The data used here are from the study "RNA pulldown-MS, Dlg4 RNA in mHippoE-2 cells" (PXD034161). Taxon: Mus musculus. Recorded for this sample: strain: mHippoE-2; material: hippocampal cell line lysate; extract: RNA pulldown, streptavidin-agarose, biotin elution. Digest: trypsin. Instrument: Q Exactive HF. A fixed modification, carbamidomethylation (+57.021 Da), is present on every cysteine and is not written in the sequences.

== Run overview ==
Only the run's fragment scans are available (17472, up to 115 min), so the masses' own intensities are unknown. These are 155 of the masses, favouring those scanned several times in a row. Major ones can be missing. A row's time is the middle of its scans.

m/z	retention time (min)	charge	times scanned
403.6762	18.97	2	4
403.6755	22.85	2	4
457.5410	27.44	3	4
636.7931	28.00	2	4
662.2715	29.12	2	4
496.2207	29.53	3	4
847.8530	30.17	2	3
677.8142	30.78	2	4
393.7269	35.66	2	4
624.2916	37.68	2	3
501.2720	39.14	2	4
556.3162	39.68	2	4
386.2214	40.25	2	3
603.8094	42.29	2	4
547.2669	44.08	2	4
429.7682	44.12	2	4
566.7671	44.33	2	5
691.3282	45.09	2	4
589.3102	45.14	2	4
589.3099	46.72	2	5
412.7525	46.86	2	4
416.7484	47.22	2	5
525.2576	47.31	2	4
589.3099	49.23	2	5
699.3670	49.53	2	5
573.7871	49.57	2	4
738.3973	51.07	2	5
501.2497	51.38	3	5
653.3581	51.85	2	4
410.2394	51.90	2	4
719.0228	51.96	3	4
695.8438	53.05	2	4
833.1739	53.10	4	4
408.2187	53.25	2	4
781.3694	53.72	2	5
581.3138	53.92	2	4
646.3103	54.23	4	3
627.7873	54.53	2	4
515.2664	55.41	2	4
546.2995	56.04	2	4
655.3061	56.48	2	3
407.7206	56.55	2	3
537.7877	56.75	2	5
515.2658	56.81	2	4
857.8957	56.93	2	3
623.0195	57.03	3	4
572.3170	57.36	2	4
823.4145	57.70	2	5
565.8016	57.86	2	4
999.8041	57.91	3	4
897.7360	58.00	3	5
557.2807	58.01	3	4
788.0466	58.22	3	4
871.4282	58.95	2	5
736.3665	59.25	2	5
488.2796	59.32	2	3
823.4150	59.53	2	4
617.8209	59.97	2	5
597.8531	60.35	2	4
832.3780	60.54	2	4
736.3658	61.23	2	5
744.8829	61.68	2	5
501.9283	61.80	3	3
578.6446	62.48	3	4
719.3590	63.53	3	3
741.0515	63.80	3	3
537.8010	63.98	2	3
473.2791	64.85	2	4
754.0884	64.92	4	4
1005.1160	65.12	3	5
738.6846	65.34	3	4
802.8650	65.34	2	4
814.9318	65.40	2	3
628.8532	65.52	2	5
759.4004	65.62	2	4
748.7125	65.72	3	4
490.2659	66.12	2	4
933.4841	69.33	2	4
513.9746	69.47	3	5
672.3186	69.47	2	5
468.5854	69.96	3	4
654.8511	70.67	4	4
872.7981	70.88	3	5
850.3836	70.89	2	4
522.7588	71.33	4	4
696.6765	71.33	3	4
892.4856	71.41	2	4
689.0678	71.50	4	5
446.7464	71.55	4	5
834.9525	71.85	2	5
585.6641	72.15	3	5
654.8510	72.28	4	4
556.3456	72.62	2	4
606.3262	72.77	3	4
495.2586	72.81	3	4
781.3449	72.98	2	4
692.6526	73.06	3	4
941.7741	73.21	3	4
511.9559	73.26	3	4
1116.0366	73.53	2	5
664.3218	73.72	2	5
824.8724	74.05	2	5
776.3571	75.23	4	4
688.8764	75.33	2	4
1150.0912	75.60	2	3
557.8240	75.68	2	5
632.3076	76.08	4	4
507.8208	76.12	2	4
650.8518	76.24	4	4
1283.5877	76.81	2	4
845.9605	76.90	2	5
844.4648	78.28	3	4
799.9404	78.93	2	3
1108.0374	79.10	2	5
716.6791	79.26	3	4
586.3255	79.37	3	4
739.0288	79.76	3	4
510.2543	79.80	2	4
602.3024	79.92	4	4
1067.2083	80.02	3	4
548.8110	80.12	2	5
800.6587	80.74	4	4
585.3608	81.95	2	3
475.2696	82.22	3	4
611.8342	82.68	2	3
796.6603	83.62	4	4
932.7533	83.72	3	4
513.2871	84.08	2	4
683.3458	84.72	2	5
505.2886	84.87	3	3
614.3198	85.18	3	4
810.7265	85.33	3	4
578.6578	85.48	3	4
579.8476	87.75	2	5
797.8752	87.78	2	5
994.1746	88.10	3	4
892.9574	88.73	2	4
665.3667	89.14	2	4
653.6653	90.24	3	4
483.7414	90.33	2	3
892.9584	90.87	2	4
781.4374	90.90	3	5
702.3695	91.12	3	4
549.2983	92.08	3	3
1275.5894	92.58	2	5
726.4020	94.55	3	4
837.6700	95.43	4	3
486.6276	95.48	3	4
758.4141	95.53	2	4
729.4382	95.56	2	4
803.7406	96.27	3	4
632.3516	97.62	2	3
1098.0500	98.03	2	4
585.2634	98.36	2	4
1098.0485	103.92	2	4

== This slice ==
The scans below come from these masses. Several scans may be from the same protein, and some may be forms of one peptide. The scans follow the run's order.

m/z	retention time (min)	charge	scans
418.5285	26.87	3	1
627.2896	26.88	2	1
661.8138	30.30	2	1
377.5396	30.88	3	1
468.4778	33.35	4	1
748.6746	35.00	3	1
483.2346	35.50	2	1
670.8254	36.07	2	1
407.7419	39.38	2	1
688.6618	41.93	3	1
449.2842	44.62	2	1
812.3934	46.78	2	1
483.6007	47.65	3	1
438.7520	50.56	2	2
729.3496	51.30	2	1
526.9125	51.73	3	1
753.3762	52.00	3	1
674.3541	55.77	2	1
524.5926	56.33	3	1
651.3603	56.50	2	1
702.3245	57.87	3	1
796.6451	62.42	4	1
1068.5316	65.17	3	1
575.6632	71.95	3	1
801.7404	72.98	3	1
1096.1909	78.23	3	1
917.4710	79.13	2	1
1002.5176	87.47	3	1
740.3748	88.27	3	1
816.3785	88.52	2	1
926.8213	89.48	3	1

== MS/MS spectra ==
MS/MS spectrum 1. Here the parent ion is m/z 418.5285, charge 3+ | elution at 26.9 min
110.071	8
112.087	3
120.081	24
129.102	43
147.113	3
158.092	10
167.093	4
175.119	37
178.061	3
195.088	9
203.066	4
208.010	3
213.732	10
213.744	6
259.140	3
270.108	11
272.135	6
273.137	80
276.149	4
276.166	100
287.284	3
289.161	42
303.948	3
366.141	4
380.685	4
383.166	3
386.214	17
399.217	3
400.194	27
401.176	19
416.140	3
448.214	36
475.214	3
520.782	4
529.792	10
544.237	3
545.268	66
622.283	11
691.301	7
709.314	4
Peak assignments: 175.119 = y1, 448.214 = y4, 545.268 = y5, 273.137 = y5^2, 622.283 = b6, 709.314 = b7, 158.092 = y1-NH3, 259.140 = b2-NH3, 691.301 = b7-H2O, 203.066 = int(SD), 270.108 = int(PGD), 112.087 = immonium R-NH3, 120.081 = immonium F
Proposed peptides:
1) FKSDSGSPGDTR, 90%
Source protein: Rho GTPase-activating protein 21 (Arhgap21, Q6DFV3)

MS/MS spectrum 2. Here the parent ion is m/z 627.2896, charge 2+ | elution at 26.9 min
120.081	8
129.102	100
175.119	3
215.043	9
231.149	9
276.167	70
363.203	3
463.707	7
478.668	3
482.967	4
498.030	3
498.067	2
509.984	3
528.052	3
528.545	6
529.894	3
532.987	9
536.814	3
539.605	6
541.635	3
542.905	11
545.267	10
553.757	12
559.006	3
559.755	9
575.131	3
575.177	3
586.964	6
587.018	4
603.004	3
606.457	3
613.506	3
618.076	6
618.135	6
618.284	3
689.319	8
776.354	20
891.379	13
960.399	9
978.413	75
Peak assignments: 175.119 = y1, 545.267 = y5, 689.319 = y7, 776.354 = y8, 891.379 = y9, 553.757 = y11^2, 276.167 = b2, 363.203 = b3, 978.413 = b10, 960.399 = b10-H2O, 618.284 = precursor-H2O^2, 120.081 = immonium F
Proposed peptides:
1) FKSDSGSPGDTR, 99%
Source protein: Rho GTPase-activating protein 21 (Arhgap21, Q6DFV3)

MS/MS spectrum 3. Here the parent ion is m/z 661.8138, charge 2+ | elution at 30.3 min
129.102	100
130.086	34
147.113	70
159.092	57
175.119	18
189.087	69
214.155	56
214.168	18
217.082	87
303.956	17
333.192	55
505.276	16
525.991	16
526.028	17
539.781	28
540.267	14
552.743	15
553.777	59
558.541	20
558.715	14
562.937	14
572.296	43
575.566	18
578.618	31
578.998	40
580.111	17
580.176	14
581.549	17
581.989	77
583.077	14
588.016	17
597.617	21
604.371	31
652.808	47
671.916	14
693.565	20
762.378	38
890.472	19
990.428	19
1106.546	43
Peak assignments: 147.113 = y1, 333.192 = y2, 505.276 = y4, 762.378 = y6, 890.472 = y7, 1106.546 = y9, 553.777 = y9^2, 217.082 = b2, 990.428 = b9, 129.102 = y1-H2O, 130.086 = y1-NH3, 189.087 = a2, 652.808 = precursor-H2O^2, 159.092 = immonium W
Proposed peptides:
1) SESEKQEATWK, 99%
Source protein: Rho GTPase-activating protein 21 (Arhgap21, Q6DFV3)

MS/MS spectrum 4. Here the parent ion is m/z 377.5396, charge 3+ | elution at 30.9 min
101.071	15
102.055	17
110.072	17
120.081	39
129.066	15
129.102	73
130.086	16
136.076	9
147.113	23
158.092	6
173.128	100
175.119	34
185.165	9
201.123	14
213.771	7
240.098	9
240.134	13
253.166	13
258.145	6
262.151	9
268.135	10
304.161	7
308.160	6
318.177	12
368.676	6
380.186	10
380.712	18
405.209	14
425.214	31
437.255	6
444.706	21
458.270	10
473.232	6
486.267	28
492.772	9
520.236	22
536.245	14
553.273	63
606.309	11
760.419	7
Peak assignments: 147.113 = y1, 760.419 = y7, 380.712 = y7^2, 437.255 = y8^2, 129.102 = y1-H2O, 130.086 = y1-NH3, 258.145 = y2-H2O, 492.772 = y9-NH3^2, 240.098 = b2-H2O, 102.055 = a1, 101.071 = immonium Q
Proposed peptides:
1) EQLGAVKEEK, 90%
Source protein: Rho GTPase-activating protein 10 (Arhgap10, Q6Y5D8)

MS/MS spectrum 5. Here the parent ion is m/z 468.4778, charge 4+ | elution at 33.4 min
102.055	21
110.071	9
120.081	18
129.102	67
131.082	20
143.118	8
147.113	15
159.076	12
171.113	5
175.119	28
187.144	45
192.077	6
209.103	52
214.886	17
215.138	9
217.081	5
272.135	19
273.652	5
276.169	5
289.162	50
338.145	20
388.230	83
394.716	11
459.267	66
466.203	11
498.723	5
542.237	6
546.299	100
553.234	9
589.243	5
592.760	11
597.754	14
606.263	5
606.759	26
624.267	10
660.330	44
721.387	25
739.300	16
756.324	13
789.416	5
Peak assignments: 175.119 = y1, 289.162 = y2, 388.230 = y3, 459.267 = y4, 546.299 = y5, 273.652 = y5^2, 394.716 = y7^2, 209.103 = b2, 338.145 = b3, 466.203 = b4, 553.234 = b5, 624.267 = b6, 739.300 = b7, 498.723 = b9^2, 542.237 = b10^2, 606.759 = b11^2, 272.135 = y2-NH3, 606.263 = b6-H2O, 597.754 = b11-H2O^2, 131.082 = int(SA-CO), 143.118 = int(AV-CO), 159.076 = int(SA), 171.113 = int(AV), 217.081 = int(ES), 102.055 = immonium E, 110.071 = immonium H
Proposed peptides:
1) AHEQSADKESELSAVNR, 99%
Source protein: Rho GTPase-activating protein 21 (Arhgap21, Q6DFV3)

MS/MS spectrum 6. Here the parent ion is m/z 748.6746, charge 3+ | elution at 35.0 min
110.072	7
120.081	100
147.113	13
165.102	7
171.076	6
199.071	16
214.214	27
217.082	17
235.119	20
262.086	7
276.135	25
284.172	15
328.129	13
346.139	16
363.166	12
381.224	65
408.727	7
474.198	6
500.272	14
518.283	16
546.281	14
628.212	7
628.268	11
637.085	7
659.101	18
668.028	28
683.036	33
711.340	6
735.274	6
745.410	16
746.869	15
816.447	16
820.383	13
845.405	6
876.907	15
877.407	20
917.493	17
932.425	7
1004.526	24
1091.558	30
Peak assignments: 147.113 = y1, 284.172 = y2, 381.224 = y3, 518.283 = y4, 745.410 = y6, 816.447 = y7, 408.727 = y7^2, 917.493 = y8, 1004.526 = y9, 1091.558 = y10, 546.281 = y10^2, 876.907 = y16^2, 217.082 = b2, 500.272 = y4-H2O, 932.425 = y17-NH3^2, 199.071 = b2-H2O, 346.139 = b3-H2O, 474.198 = b4-H2O, 735.274 = b6-H2O, 235.119 = int(HP), 262.086 = int(NM[Oxidation]), 276.135 = int(FQ), 363.166 = int(SFQ), 110.072 = immonium H, 120.081 = immonium F, 877.407 = y16^2 M+1
Proposed peptides:
1) ESFQNM[Oxidation]SQNASSTANIHPHK, 99%
Source protein: Rho GTPase-activating protein 21 (Arhgap21, Q6DFV3)

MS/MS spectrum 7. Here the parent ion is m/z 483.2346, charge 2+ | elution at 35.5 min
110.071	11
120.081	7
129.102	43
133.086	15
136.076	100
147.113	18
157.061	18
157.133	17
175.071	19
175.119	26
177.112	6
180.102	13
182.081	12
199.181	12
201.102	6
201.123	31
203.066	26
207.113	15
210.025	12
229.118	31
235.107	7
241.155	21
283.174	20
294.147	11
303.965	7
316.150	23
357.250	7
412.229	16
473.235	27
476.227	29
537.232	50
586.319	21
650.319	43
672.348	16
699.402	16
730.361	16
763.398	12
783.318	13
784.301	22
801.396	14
Peak assignments: 147.113 = y1, 294.147 = y2, 537.232 = y4, 650.319 = y5, 763.398 = y6, 203.066 = b2, 316.150 = b3, 129.102 = y1-H2O, 473.235 = y4-CH4SO, 586.319 = y5-CH4SO, 699.402 = y6-CH4SO, 175.071 = a2
Proposed peptides:
1) SDLIDQM[Oxidation]K, 99%
Source protein: Lymphocyte-specific helicase (Hells, Q60848)

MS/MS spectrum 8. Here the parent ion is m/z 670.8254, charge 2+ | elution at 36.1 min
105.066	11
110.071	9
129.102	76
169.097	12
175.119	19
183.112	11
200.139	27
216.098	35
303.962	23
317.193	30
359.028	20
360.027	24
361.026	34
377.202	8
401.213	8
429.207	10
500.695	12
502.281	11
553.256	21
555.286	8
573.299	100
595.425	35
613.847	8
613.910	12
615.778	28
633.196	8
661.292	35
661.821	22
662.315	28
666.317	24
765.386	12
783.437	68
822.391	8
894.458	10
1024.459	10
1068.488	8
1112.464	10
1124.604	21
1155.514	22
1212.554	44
Peak assignments: 175.119 = y1, 317.193 = y3, 666.317 = y6, 765.386 = y7, 1068.488 = y10, 1155.514 = y11, 1212.554 = y12, 822.391 = b8, 1024.459 = b10, 169.097 = b2-NH3, 429.207 = b5-H2O, 661.821 = precursor-H2O^2, 662.315 = precursor-NH3^2
Proposed peptides:
1) KGSSSEVFSDAAR, 99%
Source protein: Rho GTPase-activating protein 21 (Arhgap21, Q6DFV3)

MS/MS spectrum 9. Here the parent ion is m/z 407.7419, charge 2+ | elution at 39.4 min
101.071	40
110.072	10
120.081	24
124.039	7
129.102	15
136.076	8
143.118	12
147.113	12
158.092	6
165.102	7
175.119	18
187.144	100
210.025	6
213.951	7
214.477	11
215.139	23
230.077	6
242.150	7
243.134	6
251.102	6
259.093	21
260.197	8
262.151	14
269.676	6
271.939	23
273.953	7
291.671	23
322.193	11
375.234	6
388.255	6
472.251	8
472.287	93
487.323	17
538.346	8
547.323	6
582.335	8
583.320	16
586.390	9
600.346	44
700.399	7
Peak assignments: 175.119 = y1, 262.151 = y2, 375.234 = y3, 472.287 = y4, 600.346 = y5, 215.139 = b2, 158.092 = y1-NH3, 582.335 = y5-H2O, 583.320 = y5-NH3, 291.671 = y5-H2O^2, 187.144 = a2, 242.150 = int(LQ), 101.071 = immonium Q
Proposed peptides:
1) TLQPLSR, 99%
Source protein: Pentatricopeptide repeat-containing protein 2, mitochondrial (Ptcd2, Q8R3K3)

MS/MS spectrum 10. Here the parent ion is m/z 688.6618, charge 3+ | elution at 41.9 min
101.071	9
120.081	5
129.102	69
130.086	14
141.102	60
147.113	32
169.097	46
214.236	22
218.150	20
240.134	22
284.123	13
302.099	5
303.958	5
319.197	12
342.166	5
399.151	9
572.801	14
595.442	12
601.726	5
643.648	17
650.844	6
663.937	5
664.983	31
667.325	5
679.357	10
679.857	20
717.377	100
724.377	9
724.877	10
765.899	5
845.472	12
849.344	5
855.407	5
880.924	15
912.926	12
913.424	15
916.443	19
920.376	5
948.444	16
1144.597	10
Peak assignments: 147.113 = y1, 218.150 = y2, 319.197 = y3, 717.377 = y7, 845.472 = y8, 1144.597 = y11, 572.801 = y11^2, 650.844 = y13^2, 724.377 = y14^2, 855.407 = y16^2, 912.926 = y17^2, 948.444 = y18^2, 664.983 = y19^3, 169.097 = b2, 240.134 = b3, 920.376 = b9, 129.102 = y1-H2O, 130.086 = y1-NH3, 880.924 = y17-CH4SO^2, 916.443 = y18-CH4SO^2, 141.102 = a2, 667.325 = precursor-CH4SO^3, 284.123 = int(PAD), 302.099 = int(ADD), 399.151 = int(PADD), 101.071 = immonium Q, 120.081 = immonium F, 724.877 = y14^2 M+1, 913.424 = y17^2 M+1
Proposed peptides:
1) APADDM[Oxidation]FGVGNQKPTAETAK, 99%
Source protein: Rho GTPase-activating protein 21 (Arhgap21, Q6DFV3)

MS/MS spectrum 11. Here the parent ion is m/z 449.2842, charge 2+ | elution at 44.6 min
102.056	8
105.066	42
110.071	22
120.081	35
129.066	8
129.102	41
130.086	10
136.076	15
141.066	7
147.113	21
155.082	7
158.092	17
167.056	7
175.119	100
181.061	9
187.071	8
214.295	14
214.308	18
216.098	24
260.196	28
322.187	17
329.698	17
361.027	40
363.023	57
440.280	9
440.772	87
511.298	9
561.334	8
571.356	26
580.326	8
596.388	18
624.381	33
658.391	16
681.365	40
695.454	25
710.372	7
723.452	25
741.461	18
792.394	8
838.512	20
Peak assignments: 175.119 = y1, 571.356 = y5, 741.461 = y7, 511.298 = b5, 624.381 = b6, 723.452 = b7, 158.092 = y1-NH3, 596.388 = a6, 695.454 = a7, 440.280 = precursor-H2O^2, 440.772 = precursor-NH3^2
Proposed peptides:
1) RGIPSIVR, 85%
Source protein: Rho GTPase-activating protein 21 (Arhgap21, Q6DFV3)

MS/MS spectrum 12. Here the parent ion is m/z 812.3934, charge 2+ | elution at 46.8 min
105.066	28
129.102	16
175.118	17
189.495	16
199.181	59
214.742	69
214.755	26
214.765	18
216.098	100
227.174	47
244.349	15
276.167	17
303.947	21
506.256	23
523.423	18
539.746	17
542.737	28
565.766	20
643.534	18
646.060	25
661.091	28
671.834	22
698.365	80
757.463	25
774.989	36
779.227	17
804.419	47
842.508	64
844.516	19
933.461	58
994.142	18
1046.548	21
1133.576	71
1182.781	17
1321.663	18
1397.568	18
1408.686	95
Peak assignments: 175.118 = y1, 276.167 = y2, 804.419 = y7, 933.461 = y8, 1046.548 = y9, 1133.576 = y10, 1321.663 = y12, 1408.686 = y13, 216.098 = b2
Proposed peptides:
1) SQSSTSLESQALETR, 99%
Source protein: SH3 domain-binding protein 5 (Sh3bp5, Q9Z131)

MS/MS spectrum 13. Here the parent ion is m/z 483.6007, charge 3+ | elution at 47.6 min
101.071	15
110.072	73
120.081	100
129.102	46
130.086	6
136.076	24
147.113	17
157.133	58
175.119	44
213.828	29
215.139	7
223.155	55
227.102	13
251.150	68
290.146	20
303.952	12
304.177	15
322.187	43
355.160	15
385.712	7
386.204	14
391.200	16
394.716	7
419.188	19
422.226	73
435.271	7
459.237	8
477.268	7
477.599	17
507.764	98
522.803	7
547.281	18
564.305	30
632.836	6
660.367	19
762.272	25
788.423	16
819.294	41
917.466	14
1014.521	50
Peak assignments: 175.119 = y1, 290.146 = y2, 419.188 = y3, 547.281 = y4, 660.367 = y5, 788.423 = y6, 394.716 = y6^2, 917.466 = y7, 459.237 = y7^2, 1014.521 = y8, 507.764 = y8^2, 564.305 = y9^2, 632.836 = y10^2, 422.226 = y10^3, 322.187 = b3, 435.271 = b4, 385.712 = y6-H2O^2, 304.177 = b3-H2O, 157.133 = a2, 477.599 = precursor-H2O^3, 223.155 = int(IH-CO), 227.102 = int(PE), 251.150 = int(IH), 355.160 = int(PEQ), 101.071 = immonium Q, 110.072 = immonium H
Proposed peptides:
1) AIHLPEQLKEDR, 99%
Source protein: Testis-expressed protein 10 (Tex10, Q3URQ0)

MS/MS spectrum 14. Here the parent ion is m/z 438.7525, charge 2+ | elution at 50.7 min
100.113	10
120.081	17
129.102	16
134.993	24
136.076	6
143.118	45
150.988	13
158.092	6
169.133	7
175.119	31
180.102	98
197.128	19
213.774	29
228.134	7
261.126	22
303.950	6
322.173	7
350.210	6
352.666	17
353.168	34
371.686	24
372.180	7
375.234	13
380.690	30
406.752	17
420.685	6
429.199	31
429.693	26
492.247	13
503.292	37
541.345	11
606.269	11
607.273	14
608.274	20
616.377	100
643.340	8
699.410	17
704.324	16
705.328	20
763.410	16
Peak assignments: 175.119 = y1, 375.234 = y3, 503.292 = y4, 616.377 = y5, 763.410 = y6, 261.126 = b2, 158.092 = y1-NH3, 699.410 = y6-CH4SO, 197.128 = b2-CH4SO, 406.752 = precursor-CH4SO^2
Proposed peptides:
1) LM[Oxidation]LQSLR, 99%
Source protein: Testis-expressed protein 10 (Tex10, Q3URQ0)

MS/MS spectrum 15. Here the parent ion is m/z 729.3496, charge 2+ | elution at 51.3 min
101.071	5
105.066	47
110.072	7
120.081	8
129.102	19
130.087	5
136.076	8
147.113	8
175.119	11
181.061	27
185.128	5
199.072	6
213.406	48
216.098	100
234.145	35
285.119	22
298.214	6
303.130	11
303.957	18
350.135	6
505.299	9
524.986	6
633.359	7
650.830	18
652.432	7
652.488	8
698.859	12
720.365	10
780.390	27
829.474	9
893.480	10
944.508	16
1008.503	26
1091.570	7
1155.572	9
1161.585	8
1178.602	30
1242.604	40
Peak assignments: 147.113 = y1, 234.145 = y2, 505.299 = y5, 633.359 = y6, 780.390 = y7, 893.480 = y8, 1008.503 = y9, 1155.572 = y10, 1242.604 = y11, 216.098 = b2, 303.130 = b3, 129.102 = y1-H2O, 130.087 = y1-NH3, 829.474 = y8-CH4SO, 944.508 = y9-CH4SO, 1091.570 = y10-CH4SO, 1178.602 = y11-CH4SO, 199.072 = b2-NH3, 285.119 = b3-H2O, 185.128 = int(AI), 350.135 = int(SFD), 101.071 = immonium Q, 120.081 = immonium F
Proposed peptides:
1) SQSFDIM[Oxidation]QSAISK, 99%
Source protein: Testis-expressed protein 10 (Tex10, Q3URQ0)

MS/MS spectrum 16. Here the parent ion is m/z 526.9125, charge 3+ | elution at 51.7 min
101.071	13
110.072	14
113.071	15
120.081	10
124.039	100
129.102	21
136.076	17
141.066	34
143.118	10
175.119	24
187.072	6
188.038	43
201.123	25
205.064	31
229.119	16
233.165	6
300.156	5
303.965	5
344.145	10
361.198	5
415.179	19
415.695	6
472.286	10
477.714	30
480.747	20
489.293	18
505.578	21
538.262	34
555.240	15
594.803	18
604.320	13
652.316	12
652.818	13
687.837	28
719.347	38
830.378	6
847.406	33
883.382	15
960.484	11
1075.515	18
Peak assignments: 175.119 = y1, 361.198 = y2, 489.293 = y3, 604.320 = y4, 719.347 = y5, 847.406 = y6, 960.484 = y7, 480.747 = y7^2, 1075.515 = y8, 538.262 = y8^2, 594.803 = y9^2, 652.316 = y10^2, 687.837 = y11^2, 205.064 = b2, 830.378 = y6-NH3, 415.695 = y6-NH3^2, 141.066 = b2-CH4SO, 555.240 = b6-CH4SO, 505.578 = precursor-CH4SO^3, 300.156 = int(ADI), 344.145 = int(DID), 415.179 = int(ADID), 101.071 = immonium Q, 652.818 = y10^2 M+1
Proposed peptides:
1) GM[Oxidation]ADIDIQDDKWR, 99%
Source protein: Rho GTPase-activating protein 21 (Arhgap21, Q6DFV3)

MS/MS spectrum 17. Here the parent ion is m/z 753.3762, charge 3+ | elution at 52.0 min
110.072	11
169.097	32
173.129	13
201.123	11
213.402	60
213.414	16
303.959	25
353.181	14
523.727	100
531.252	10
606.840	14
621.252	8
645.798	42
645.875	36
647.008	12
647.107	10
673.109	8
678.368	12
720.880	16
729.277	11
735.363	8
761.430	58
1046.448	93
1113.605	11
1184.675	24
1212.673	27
Peak assignments: 1212.673 = y12, 606.840 = y12^2, 1046.448 = b10, 523.727 = b10^2
Proposed peptides:
1) [Acetyl]-M[Oxidation]RSEEGAGGLGAALAARGPSWR, 60%
Source protein: UPF3 regulator of nonsense transcripts homolog A (Yeast) (Upf3a, Q3ULJ3), if the peptide is right

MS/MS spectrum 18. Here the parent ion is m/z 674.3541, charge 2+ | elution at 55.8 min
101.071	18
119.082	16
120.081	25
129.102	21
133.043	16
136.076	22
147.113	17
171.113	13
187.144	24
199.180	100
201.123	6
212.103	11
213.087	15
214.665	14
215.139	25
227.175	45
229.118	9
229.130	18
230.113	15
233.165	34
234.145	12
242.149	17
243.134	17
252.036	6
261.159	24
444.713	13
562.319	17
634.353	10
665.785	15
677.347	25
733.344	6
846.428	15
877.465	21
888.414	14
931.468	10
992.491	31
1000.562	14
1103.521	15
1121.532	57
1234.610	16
Peak assignments: 147.113 = y1, 234.145 = y2, 562.319 = y5, 677.347 = y6, 877.465 = y8, 992.491 = y9, 1121.532 = y10, 1234.610 = y11, 227.175 = b2, 129.102 = y1-H2O, 1103.521 = y10-H2O, 199.180 = a2, 201.123 = int(SL), 215.139 = int(LE-CO), 229.118 = int(LD), 243.134 = int(LE)
Proposed peptides:
1) ILEDSLDTNLSK, 99%
Source protein: Pentatricopeptide repeat-containing protein 2, mitochondrial (Ptcd2, Q8R3K3)

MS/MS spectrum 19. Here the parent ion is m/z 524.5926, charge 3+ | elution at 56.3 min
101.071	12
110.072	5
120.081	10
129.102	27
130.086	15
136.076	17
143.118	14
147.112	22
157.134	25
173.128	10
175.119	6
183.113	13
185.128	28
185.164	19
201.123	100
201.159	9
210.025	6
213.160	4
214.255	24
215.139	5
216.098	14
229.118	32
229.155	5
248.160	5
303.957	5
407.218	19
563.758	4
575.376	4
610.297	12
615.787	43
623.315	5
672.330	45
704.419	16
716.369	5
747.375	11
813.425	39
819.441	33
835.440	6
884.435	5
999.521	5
Peak assignments: 147.112 = y1, 747.375 = y7, 884.435 = y8, 615.787 = y11^2, 672.330 = y12^2, 229.118 = b2, 129.102 = y1-H2O, 130.086 = y1-NH3, 229.155 = y2-NH3, 563.758 = y10-NH3^2, 201.123 = a2, 216.098 = int(SQ), 101.071 = immonium Q, 110.072 = immonium H, 136.076 = immonium Y
Proposed peptides:
1) DLLSQMHHYSGGVK, 90%
Source protein: Testis-expressed protein 10 (Tex10, Q3URQ0)

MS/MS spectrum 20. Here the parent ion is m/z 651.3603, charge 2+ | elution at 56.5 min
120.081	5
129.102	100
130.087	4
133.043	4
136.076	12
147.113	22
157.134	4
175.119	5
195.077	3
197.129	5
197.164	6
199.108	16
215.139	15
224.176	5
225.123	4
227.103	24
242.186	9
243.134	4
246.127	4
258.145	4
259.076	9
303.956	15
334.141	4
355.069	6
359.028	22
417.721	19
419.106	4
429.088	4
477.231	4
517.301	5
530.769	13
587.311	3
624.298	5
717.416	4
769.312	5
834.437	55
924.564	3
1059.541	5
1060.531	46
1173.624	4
Peak assignments: 147.113 = y1, 477.231 = y4, 624.298 = y5, 834.437 = y7, 417.721 = y7^2, 1060.531 = y9, 530.769 = y9^2, 1173.624 = y10, 587.311 = y10^2, 242.186 = b2, 129.102 = y1-H2O, 130.087 = y1-NH3, 224.176 = b2-H2O, 120.081 = immonium F
Proposed peptides:
1) KLPEPLFTNDK, 99%
Source protein: Rho GTPase-activating protein 21 (Arhgap21, Q6DFV3)

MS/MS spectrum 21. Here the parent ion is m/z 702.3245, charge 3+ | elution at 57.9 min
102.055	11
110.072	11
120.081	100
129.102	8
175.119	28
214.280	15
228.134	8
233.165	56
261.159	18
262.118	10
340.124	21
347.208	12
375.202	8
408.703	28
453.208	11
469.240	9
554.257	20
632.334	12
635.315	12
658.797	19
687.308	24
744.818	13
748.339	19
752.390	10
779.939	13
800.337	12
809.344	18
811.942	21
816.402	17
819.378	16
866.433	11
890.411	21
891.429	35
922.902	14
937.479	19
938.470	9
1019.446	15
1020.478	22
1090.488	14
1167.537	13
Peak assignments: 175.119 = y1, 453.208 = y3, 554.257 = y4, 748.339 = y6, 819.378 = y7, 890.411 = y8, 1019.446 = y9, 1090.488 = y10, 658.797 = y12^2, 687.308 = y13^2, 744.818 = y14^2, 809.344 = y15^2, 922.902 = y18^2, 261.159 = b2, 375.202 = b4, 800.337 = y15-H2O^2, 233.165 = a2, 347.208 = a4, 228.134 = int(GGI), 262.118 = int(FGG), 102.055 = immonium E, 110.072 = immonium H, 120.081 = immonium F
Proposed peptides:
1) IFGGIEDGPEAEAAGHTYDR, 99%
Source protein: GTP-binding protein RAD (Rrad, O88667)

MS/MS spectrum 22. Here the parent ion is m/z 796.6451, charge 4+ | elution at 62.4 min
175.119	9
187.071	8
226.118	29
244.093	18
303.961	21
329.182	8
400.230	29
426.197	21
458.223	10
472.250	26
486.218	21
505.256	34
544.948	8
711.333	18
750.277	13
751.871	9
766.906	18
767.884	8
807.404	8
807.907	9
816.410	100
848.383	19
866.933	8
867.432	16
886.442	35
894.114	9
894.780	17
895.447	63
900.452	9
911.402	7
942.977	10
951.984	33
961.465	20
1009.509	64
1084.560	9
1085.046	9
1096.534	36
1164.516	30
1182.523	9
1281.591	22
Peak assignments: 175.119 = y1, 472.250 = y4, 1009.509 = y9, 505.256 = y9^2, 1096.534 = y10, 767.884 = y14^2, 816.410 = y15^2, 866.933 = y16^2, 895.447 = y17^2, 951.984 = y18^2, 187.071 = b2, 244.093 = b3, 486.218 = b5, 711.333 = b7, 911.402 = b9, 1182.523 = b12, 1281.591 = b13, 807.404 = y15-H2O^2, 886.442 = y17-H2O^2, 942.977 = y18-H2O^2, 1084.560 = y21-H2O^2, 1085.046 = y21-NH3^2, 1164.516 = b12-H2O, 458.223 = a5, 226.118 = int(PQ), 426.197 = int(EPQA), 807.907 = y15-H2O^2 M+1, 867.432 = y16^2 M+1
Proposed peptides:
1) GEGLEPQAESPSVLGTPISTHSPPSQQPEAR, 99%
Source protein: Rho GTPase-activating protein 21 (Arhgap21, Q6DFV3)

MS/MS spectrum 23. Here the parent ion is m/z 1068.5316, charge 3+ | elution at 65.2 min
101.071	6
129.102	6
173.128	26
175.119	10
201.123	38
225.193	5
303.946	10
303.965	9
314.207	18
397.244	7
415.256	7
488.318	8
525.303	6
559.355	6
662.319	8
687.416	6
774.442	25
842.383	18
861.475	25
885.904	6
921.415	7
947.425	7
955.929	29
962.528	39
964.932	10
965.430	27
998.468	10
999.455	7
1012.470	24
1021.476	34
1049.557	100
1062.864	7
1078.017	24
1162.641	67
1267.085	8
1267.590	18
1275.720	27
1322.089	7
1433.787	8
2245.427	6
Peak assignments: 175.119 = y1, 488.318 = y4, 559.355 = y5, 687.416 = y6, 774.442 = y7, 861.475 = y8, 962.528 = y9, 1049.557 = y10, 1162.641 = y11, 1275.720 = y12, 1433.787 = y14, 1267.085 = y24^2, 201.123 = b2, 314.207 = b3, 415.256 = b4, 662.319 = b11^2, 842.383 = b15^2, 885.904 = b16^2, 964.932 = b18^2, 1021.476 = b19^2, 1078.017 = b20^2, 397.244 = b4-H2O, 525.303 = b5-H2O, 955.929 = b18-H2O^2, 1012.470 = b19-H2O^2, 173.128 = a2, 1062.864 = precursor-NH3^3, 101.071 = immonium Q, 1267.590 = y24^2 M+1
Proposed peptides:
1) SLLTQKPHCEETGSDSGTLLSTSSQASLLR, 99%
Source protein: Rho GTPase-activating protein 21 (Arhgap21, Q6DFV3)

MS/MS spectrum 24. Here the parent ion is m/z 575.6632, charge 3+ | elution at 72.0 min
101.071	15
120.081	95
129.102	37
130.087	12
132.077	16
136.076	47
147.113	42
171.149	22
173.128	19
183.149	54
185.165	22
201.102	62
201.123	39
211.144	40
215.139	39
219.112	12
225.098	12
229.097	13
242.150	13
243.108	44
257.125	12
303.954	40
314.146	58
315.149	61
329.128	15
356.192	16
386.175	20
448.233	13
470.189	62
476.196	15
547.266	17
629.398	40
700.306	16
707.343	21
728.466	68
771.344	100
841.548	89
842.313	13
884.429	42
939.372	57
Peak assignments: 147.113 = y1, 629.398 = y5, 728.466 = y6, 841.548 = y7, 225.098 = b2, 700.306 = b6, 771.344 = b7, 386.175 = b7^2, 884.429 = b8, 129.102 = y1-H2O, 130.087 = y1-NH3, 707.343 = b7-CH4SO, 356.192 = int(VQQ), 101.071 = immonium Q
Proposed peptides:
1) SHM[Oxidation]LTNAILVQQIIK, 99%
Source protein: Testis-expressed protein 10 (Tex10, Q3URQ0)

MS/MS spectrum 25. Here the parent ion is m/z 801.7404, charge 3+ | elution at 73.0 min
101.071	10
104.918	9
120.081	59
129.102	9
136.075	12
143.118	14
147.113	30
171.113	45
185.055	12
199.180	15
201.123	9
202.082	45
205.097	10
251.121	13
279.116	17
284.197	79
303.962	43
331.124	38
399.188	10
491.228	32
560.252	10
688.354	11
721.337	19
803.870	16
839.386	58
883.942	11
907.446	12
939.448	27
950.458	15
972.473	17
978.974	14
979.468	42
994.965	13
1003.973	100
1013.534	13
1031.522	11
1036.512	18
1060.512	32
Peak assignments: 147.113 = y1, 1013.534 = y8, 803.870 = y13^2, 839.386 = y14^2, 939.448 = y16^2, 1003.973 = y17^2, 1060.512 = y18^2, 171.113 = b2, 284.197 = b3, 129.102 = y1-H2O, 907.446 = y16-CH4SO^2, 994.965 = y17-H2O^2, 143.118 = a2, 201.123 = int(SL), 331.124 = int(TDN), 101.071 = immonium Q
Proposed peptides:
1) GLLIESLATM[Oxidation]ETDNRPELQEK, 90%
Source protein: Proteasome adapter and scaffold protein ECM29 (Ecpas, Q6PDI5)

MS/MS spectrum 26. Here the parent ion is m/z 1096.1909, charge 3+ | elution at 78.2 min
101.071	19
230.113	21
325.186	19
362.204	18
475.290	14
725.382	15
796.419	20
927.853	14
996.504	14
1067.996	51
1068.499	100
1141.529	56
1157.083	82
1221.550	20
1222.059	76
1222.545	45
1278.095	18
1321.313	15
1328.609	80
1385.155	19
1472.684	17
Peak assignments: no ion series assigned
Proposed peptides: unidentified

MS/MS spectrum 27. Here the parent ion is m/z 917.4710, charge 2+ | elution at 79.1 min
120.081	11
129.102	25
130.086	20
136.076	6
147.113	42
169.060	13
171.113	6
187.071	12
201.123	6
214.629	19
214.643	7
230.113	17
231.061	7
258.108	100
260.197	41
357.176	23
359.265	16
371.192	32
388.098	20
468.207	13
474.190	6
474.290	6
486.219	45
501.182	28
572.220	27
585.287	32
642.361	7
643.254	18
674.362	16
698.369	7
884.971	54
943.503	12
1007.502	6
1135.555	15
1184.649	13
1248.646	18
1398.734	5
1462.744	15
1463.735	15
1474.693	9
Peak assignments: 147.113 = y1, 1463.735 = y13, 258.108 = b3, 371.192 = b4, 486.219 = b5, 585.287 = b6, 129.102 = y1-H2O, 130.086 = y1-NH3, 468.207 = b5-H2O, 230.113 = a3, 171.113 = int(GL), 357.176 = int(AGLD)
Proposed peptides:
1) EAGLDVSAPEKQVHPEK, 90%
Source protein: Coiled-coil domain-containing protein 178 (Ccdc178, Q8CDV0)

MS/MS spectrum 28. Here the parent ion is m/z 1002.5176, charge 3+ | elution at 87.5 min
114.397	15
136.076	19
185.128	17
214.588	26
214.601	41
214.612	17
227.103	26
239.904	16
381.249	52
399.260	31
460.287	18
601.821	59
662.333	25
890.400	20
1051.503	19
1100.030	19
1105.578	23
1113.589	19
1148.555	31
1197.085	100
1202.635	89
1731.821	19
Peak assignments: 460.287 = y4, 1105.578 = y10, 1202.635 = y11, 601.821 = y11^2, 1731.821 = y16, 1051.503 = y19^2, 1100.030 = y20^2, 1148.555 = y21^2, 1197.085 = y22^2, 185.128 = b2, 399.260 = b4, 381.249 = b4-H2O, 227.103 = int(PE), 662.333 = int(PPPPCL)
Proposed peptides:
1) ALLTITPPPPCLPEESSPSQETLSTALR, 90%
Source protein: Rho guanine nucleotide exchange factor 40 (Arhgef40, Q3UPH7)

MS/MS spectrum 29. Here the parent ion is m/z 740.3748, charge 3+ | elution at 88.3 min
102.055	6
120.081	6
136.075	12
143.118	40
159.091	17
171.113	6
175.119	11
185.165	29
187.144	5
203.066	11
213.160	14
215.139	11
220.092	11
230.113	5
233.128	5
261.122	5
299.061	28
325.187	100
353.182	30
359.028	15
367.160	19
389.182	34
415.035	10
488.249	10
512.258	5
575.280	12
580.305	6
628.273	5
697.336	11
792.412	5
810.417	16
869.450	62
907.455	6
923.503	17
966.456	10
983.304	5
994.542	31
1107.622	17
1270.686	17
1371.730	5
Peak assignments: 175.119 = y1, 512.258 = y4, 697.336 = y6, 810.417 = y7, 923.503 = y8, 994.542 = y9, 1107.622 = y10, 1270.686 = y11, 1371.730 = y12, 792.412 = y14^2, 869.450 = y16^2, 353.182 = b4, 325.187 = a4, 367.160 = int(PGPD), 102.055 = immonium E, 136.075 = immonium Y
Proposed peptides:
1) [Gln->pyro-Glu]-QAGIEPGPDTYLALLNAHAER, 99%
Source protein: Leucine-rich PPR motif-containing protein, mitochondrial (Lrpprc, Q6PB66)

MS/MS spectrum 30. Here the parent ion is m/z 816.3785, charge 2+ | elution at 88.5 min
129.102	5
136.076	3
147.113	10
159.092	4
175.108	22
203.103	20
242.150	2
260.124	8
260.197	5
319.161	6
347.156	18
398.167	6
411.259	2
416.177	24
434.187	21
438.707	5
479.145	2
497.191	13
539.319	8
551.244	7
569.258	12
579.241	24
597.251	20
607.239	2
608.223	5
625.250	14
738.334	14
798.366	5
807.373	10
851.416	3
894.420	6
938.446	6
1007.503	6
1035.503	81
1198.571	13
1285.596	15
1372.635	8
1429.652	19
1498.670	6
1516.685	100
Peak assignments: no ion series assigned
Proposed peptides: no confident match

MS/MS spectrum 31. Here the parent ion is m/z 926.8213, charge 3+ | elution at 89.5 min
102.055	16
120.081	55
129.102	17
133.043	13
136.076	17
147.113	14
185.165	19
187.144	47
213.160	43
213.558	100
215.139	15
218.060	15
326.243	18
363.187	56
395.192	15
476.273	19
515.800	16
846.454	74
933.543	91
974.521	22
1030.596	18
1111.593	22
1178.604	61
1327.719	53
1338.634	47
Peak assignments: 147.113 = y1, 363.187 = y3, 476.273 = y4, 846.454 = y8, 974.521 = y9, 1178.604 = y11, 1338.634 = y12, 213.160 = b2, 326.243 = b3, 933.543 = b8, 1030.596 = b9, 515.800 = b9^2, 1327.719 = b12, 129.102 = y1-H2O, 185.165 = a2, 218.060 = int(CG), 395.192 = int(PPAE), 102.055 = immonium E, 120.081 = immonium F, 133.043 = immonium C(cam)
Proposed peptides:
1) LVILIHEDPPAELCGFQGAELLSEK, 99%
Source protein: Rho guanine nucleotide exchange factor 40 (Arhgef40, Q3UPH7)

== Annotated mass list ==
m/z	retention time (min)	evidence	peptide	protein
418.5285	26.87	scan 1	FKSDSGSPGDTR	Arhgap21
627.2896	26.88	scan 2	FKSDSGSPGDTR	Arhgap21
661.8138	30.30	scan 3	SESEKQEATWK	Arhgap21
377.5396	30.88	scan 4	EQLGAVKEEK	Arhgap10
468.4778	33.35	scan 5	AHEQSADKESELSAVNR	Arhgap21
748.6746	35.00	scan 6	ESFQNM[Oxidation]SQNASSTANIHPHK	Arhgap21
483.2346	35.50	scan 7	SDLIDQM[Oxidation]K	Hells
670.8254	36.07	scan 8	KGSSSEVFSDAAR	Arhgap21
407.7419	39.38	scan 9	TLQPLSR	Ptcd2
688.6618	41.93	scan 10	APADDM[Oxidation]FGVGNQKPTAETAK	Arhgap21
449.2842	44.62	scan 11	RGIPSIVR	Arhgap21
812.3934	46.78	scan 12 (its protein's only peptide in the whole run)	SQSSTSLESQALETR	Sh3bp5 (rests on one peptide)
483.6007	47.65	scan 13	AIHLPEQLKEDR	Tex10
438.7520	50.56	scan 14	LM[Oxidation]LQSLR	Tex10
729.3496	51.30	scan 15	SQSFDIM[Oxidation]QSAISK	Tex10
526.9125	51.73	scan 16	GM[Oxidation]ADIDIQDDKWR	Arhgap21
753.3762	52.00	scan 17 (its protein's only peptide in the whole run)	[Acetyl]-M[Oxidation]RSEEGAGGLGAALAARGPSWR (uncertain)	Upf3a, if the peptide is right (rests on one peptide)
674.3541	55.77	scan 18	ILEDSLDTNLSK	Ptcd2
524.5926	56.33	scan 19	DLLSQMHHYSGGVK	Tex10
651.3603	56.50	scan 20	KLPEPLFTNDK	Arhgap21
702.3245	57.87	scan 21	IFGGIEDGPEAEAAGHTYDR	Rrad
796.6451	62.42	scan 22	GEGLEPQAESPSVLGTPISTHSPPSQQPEAR	Arhgap21
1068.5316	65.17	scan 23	SLLTQKPHCEETGSDSGTLLSTSSQASLLR	Arhgap21
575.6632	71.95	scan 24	SHM[Oxidation]LTNAILVQQIIK	Tex10
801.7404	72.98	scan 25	GLLIESLATM[Oxidation]ETDNRPELQEK	Ecpas
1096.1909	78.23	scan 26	unlabelled	-
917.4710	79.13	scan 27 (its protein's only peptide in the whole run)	EAGLDVSAPEKQVHPEK	Ccdc178 (rests on one peptide)
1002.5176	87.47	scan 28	ALLTITPPPPCLPEESSPSQETLSTALR	Arhgef40
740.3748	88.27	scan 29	[Gln->pyro-Glu]-QAGIEPGPDTYLALLNAHAER	Lrpprc
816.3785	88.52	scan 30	unlabelled	-
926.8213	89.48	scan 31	LVILIHEDPPAELCGFQGAELLSEK	Arhgef40

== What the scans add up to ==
- Scans 1, 2, 3, 5, 6, 8, 10, 11, 16, 20, 22 and 23: 11 peptides of Rho GTPase-activating protein 21 (Arhgap21, Q6DFV3). These scans cover residues 916-928, 1119-1126, 1196-1208, 1223-1233, 1518-1547, 1698-1709, 1739-1749, 1762-1781, 1808-1824, 1855-1885 and 1913-1932 of its 1945 residues.
- Scans 9 and 18: 2 peptides of Pentatricopeptide repeat-containing protein 2, mitochondrial (Ptcd2, Q8R3K3). These scans cover residues 285-296 and 370-376 of its 381 residues.
- Scans 13, 14, 15, 19 and 24: 5 peptides of Testis-expressed protein 10 (Tex10, Q3URQ0). These scans cover residues 37-48, 61-74, 746-758, 841-847 and 874-888 of its 928 residues.
- Scans 28 and 31: 2 peptides of Rho guanine nucleotide exchange factor 40 (Arhgef40, Q3UPH7). These scans cover residues 544-571 and 621-645 of its 1517 residues.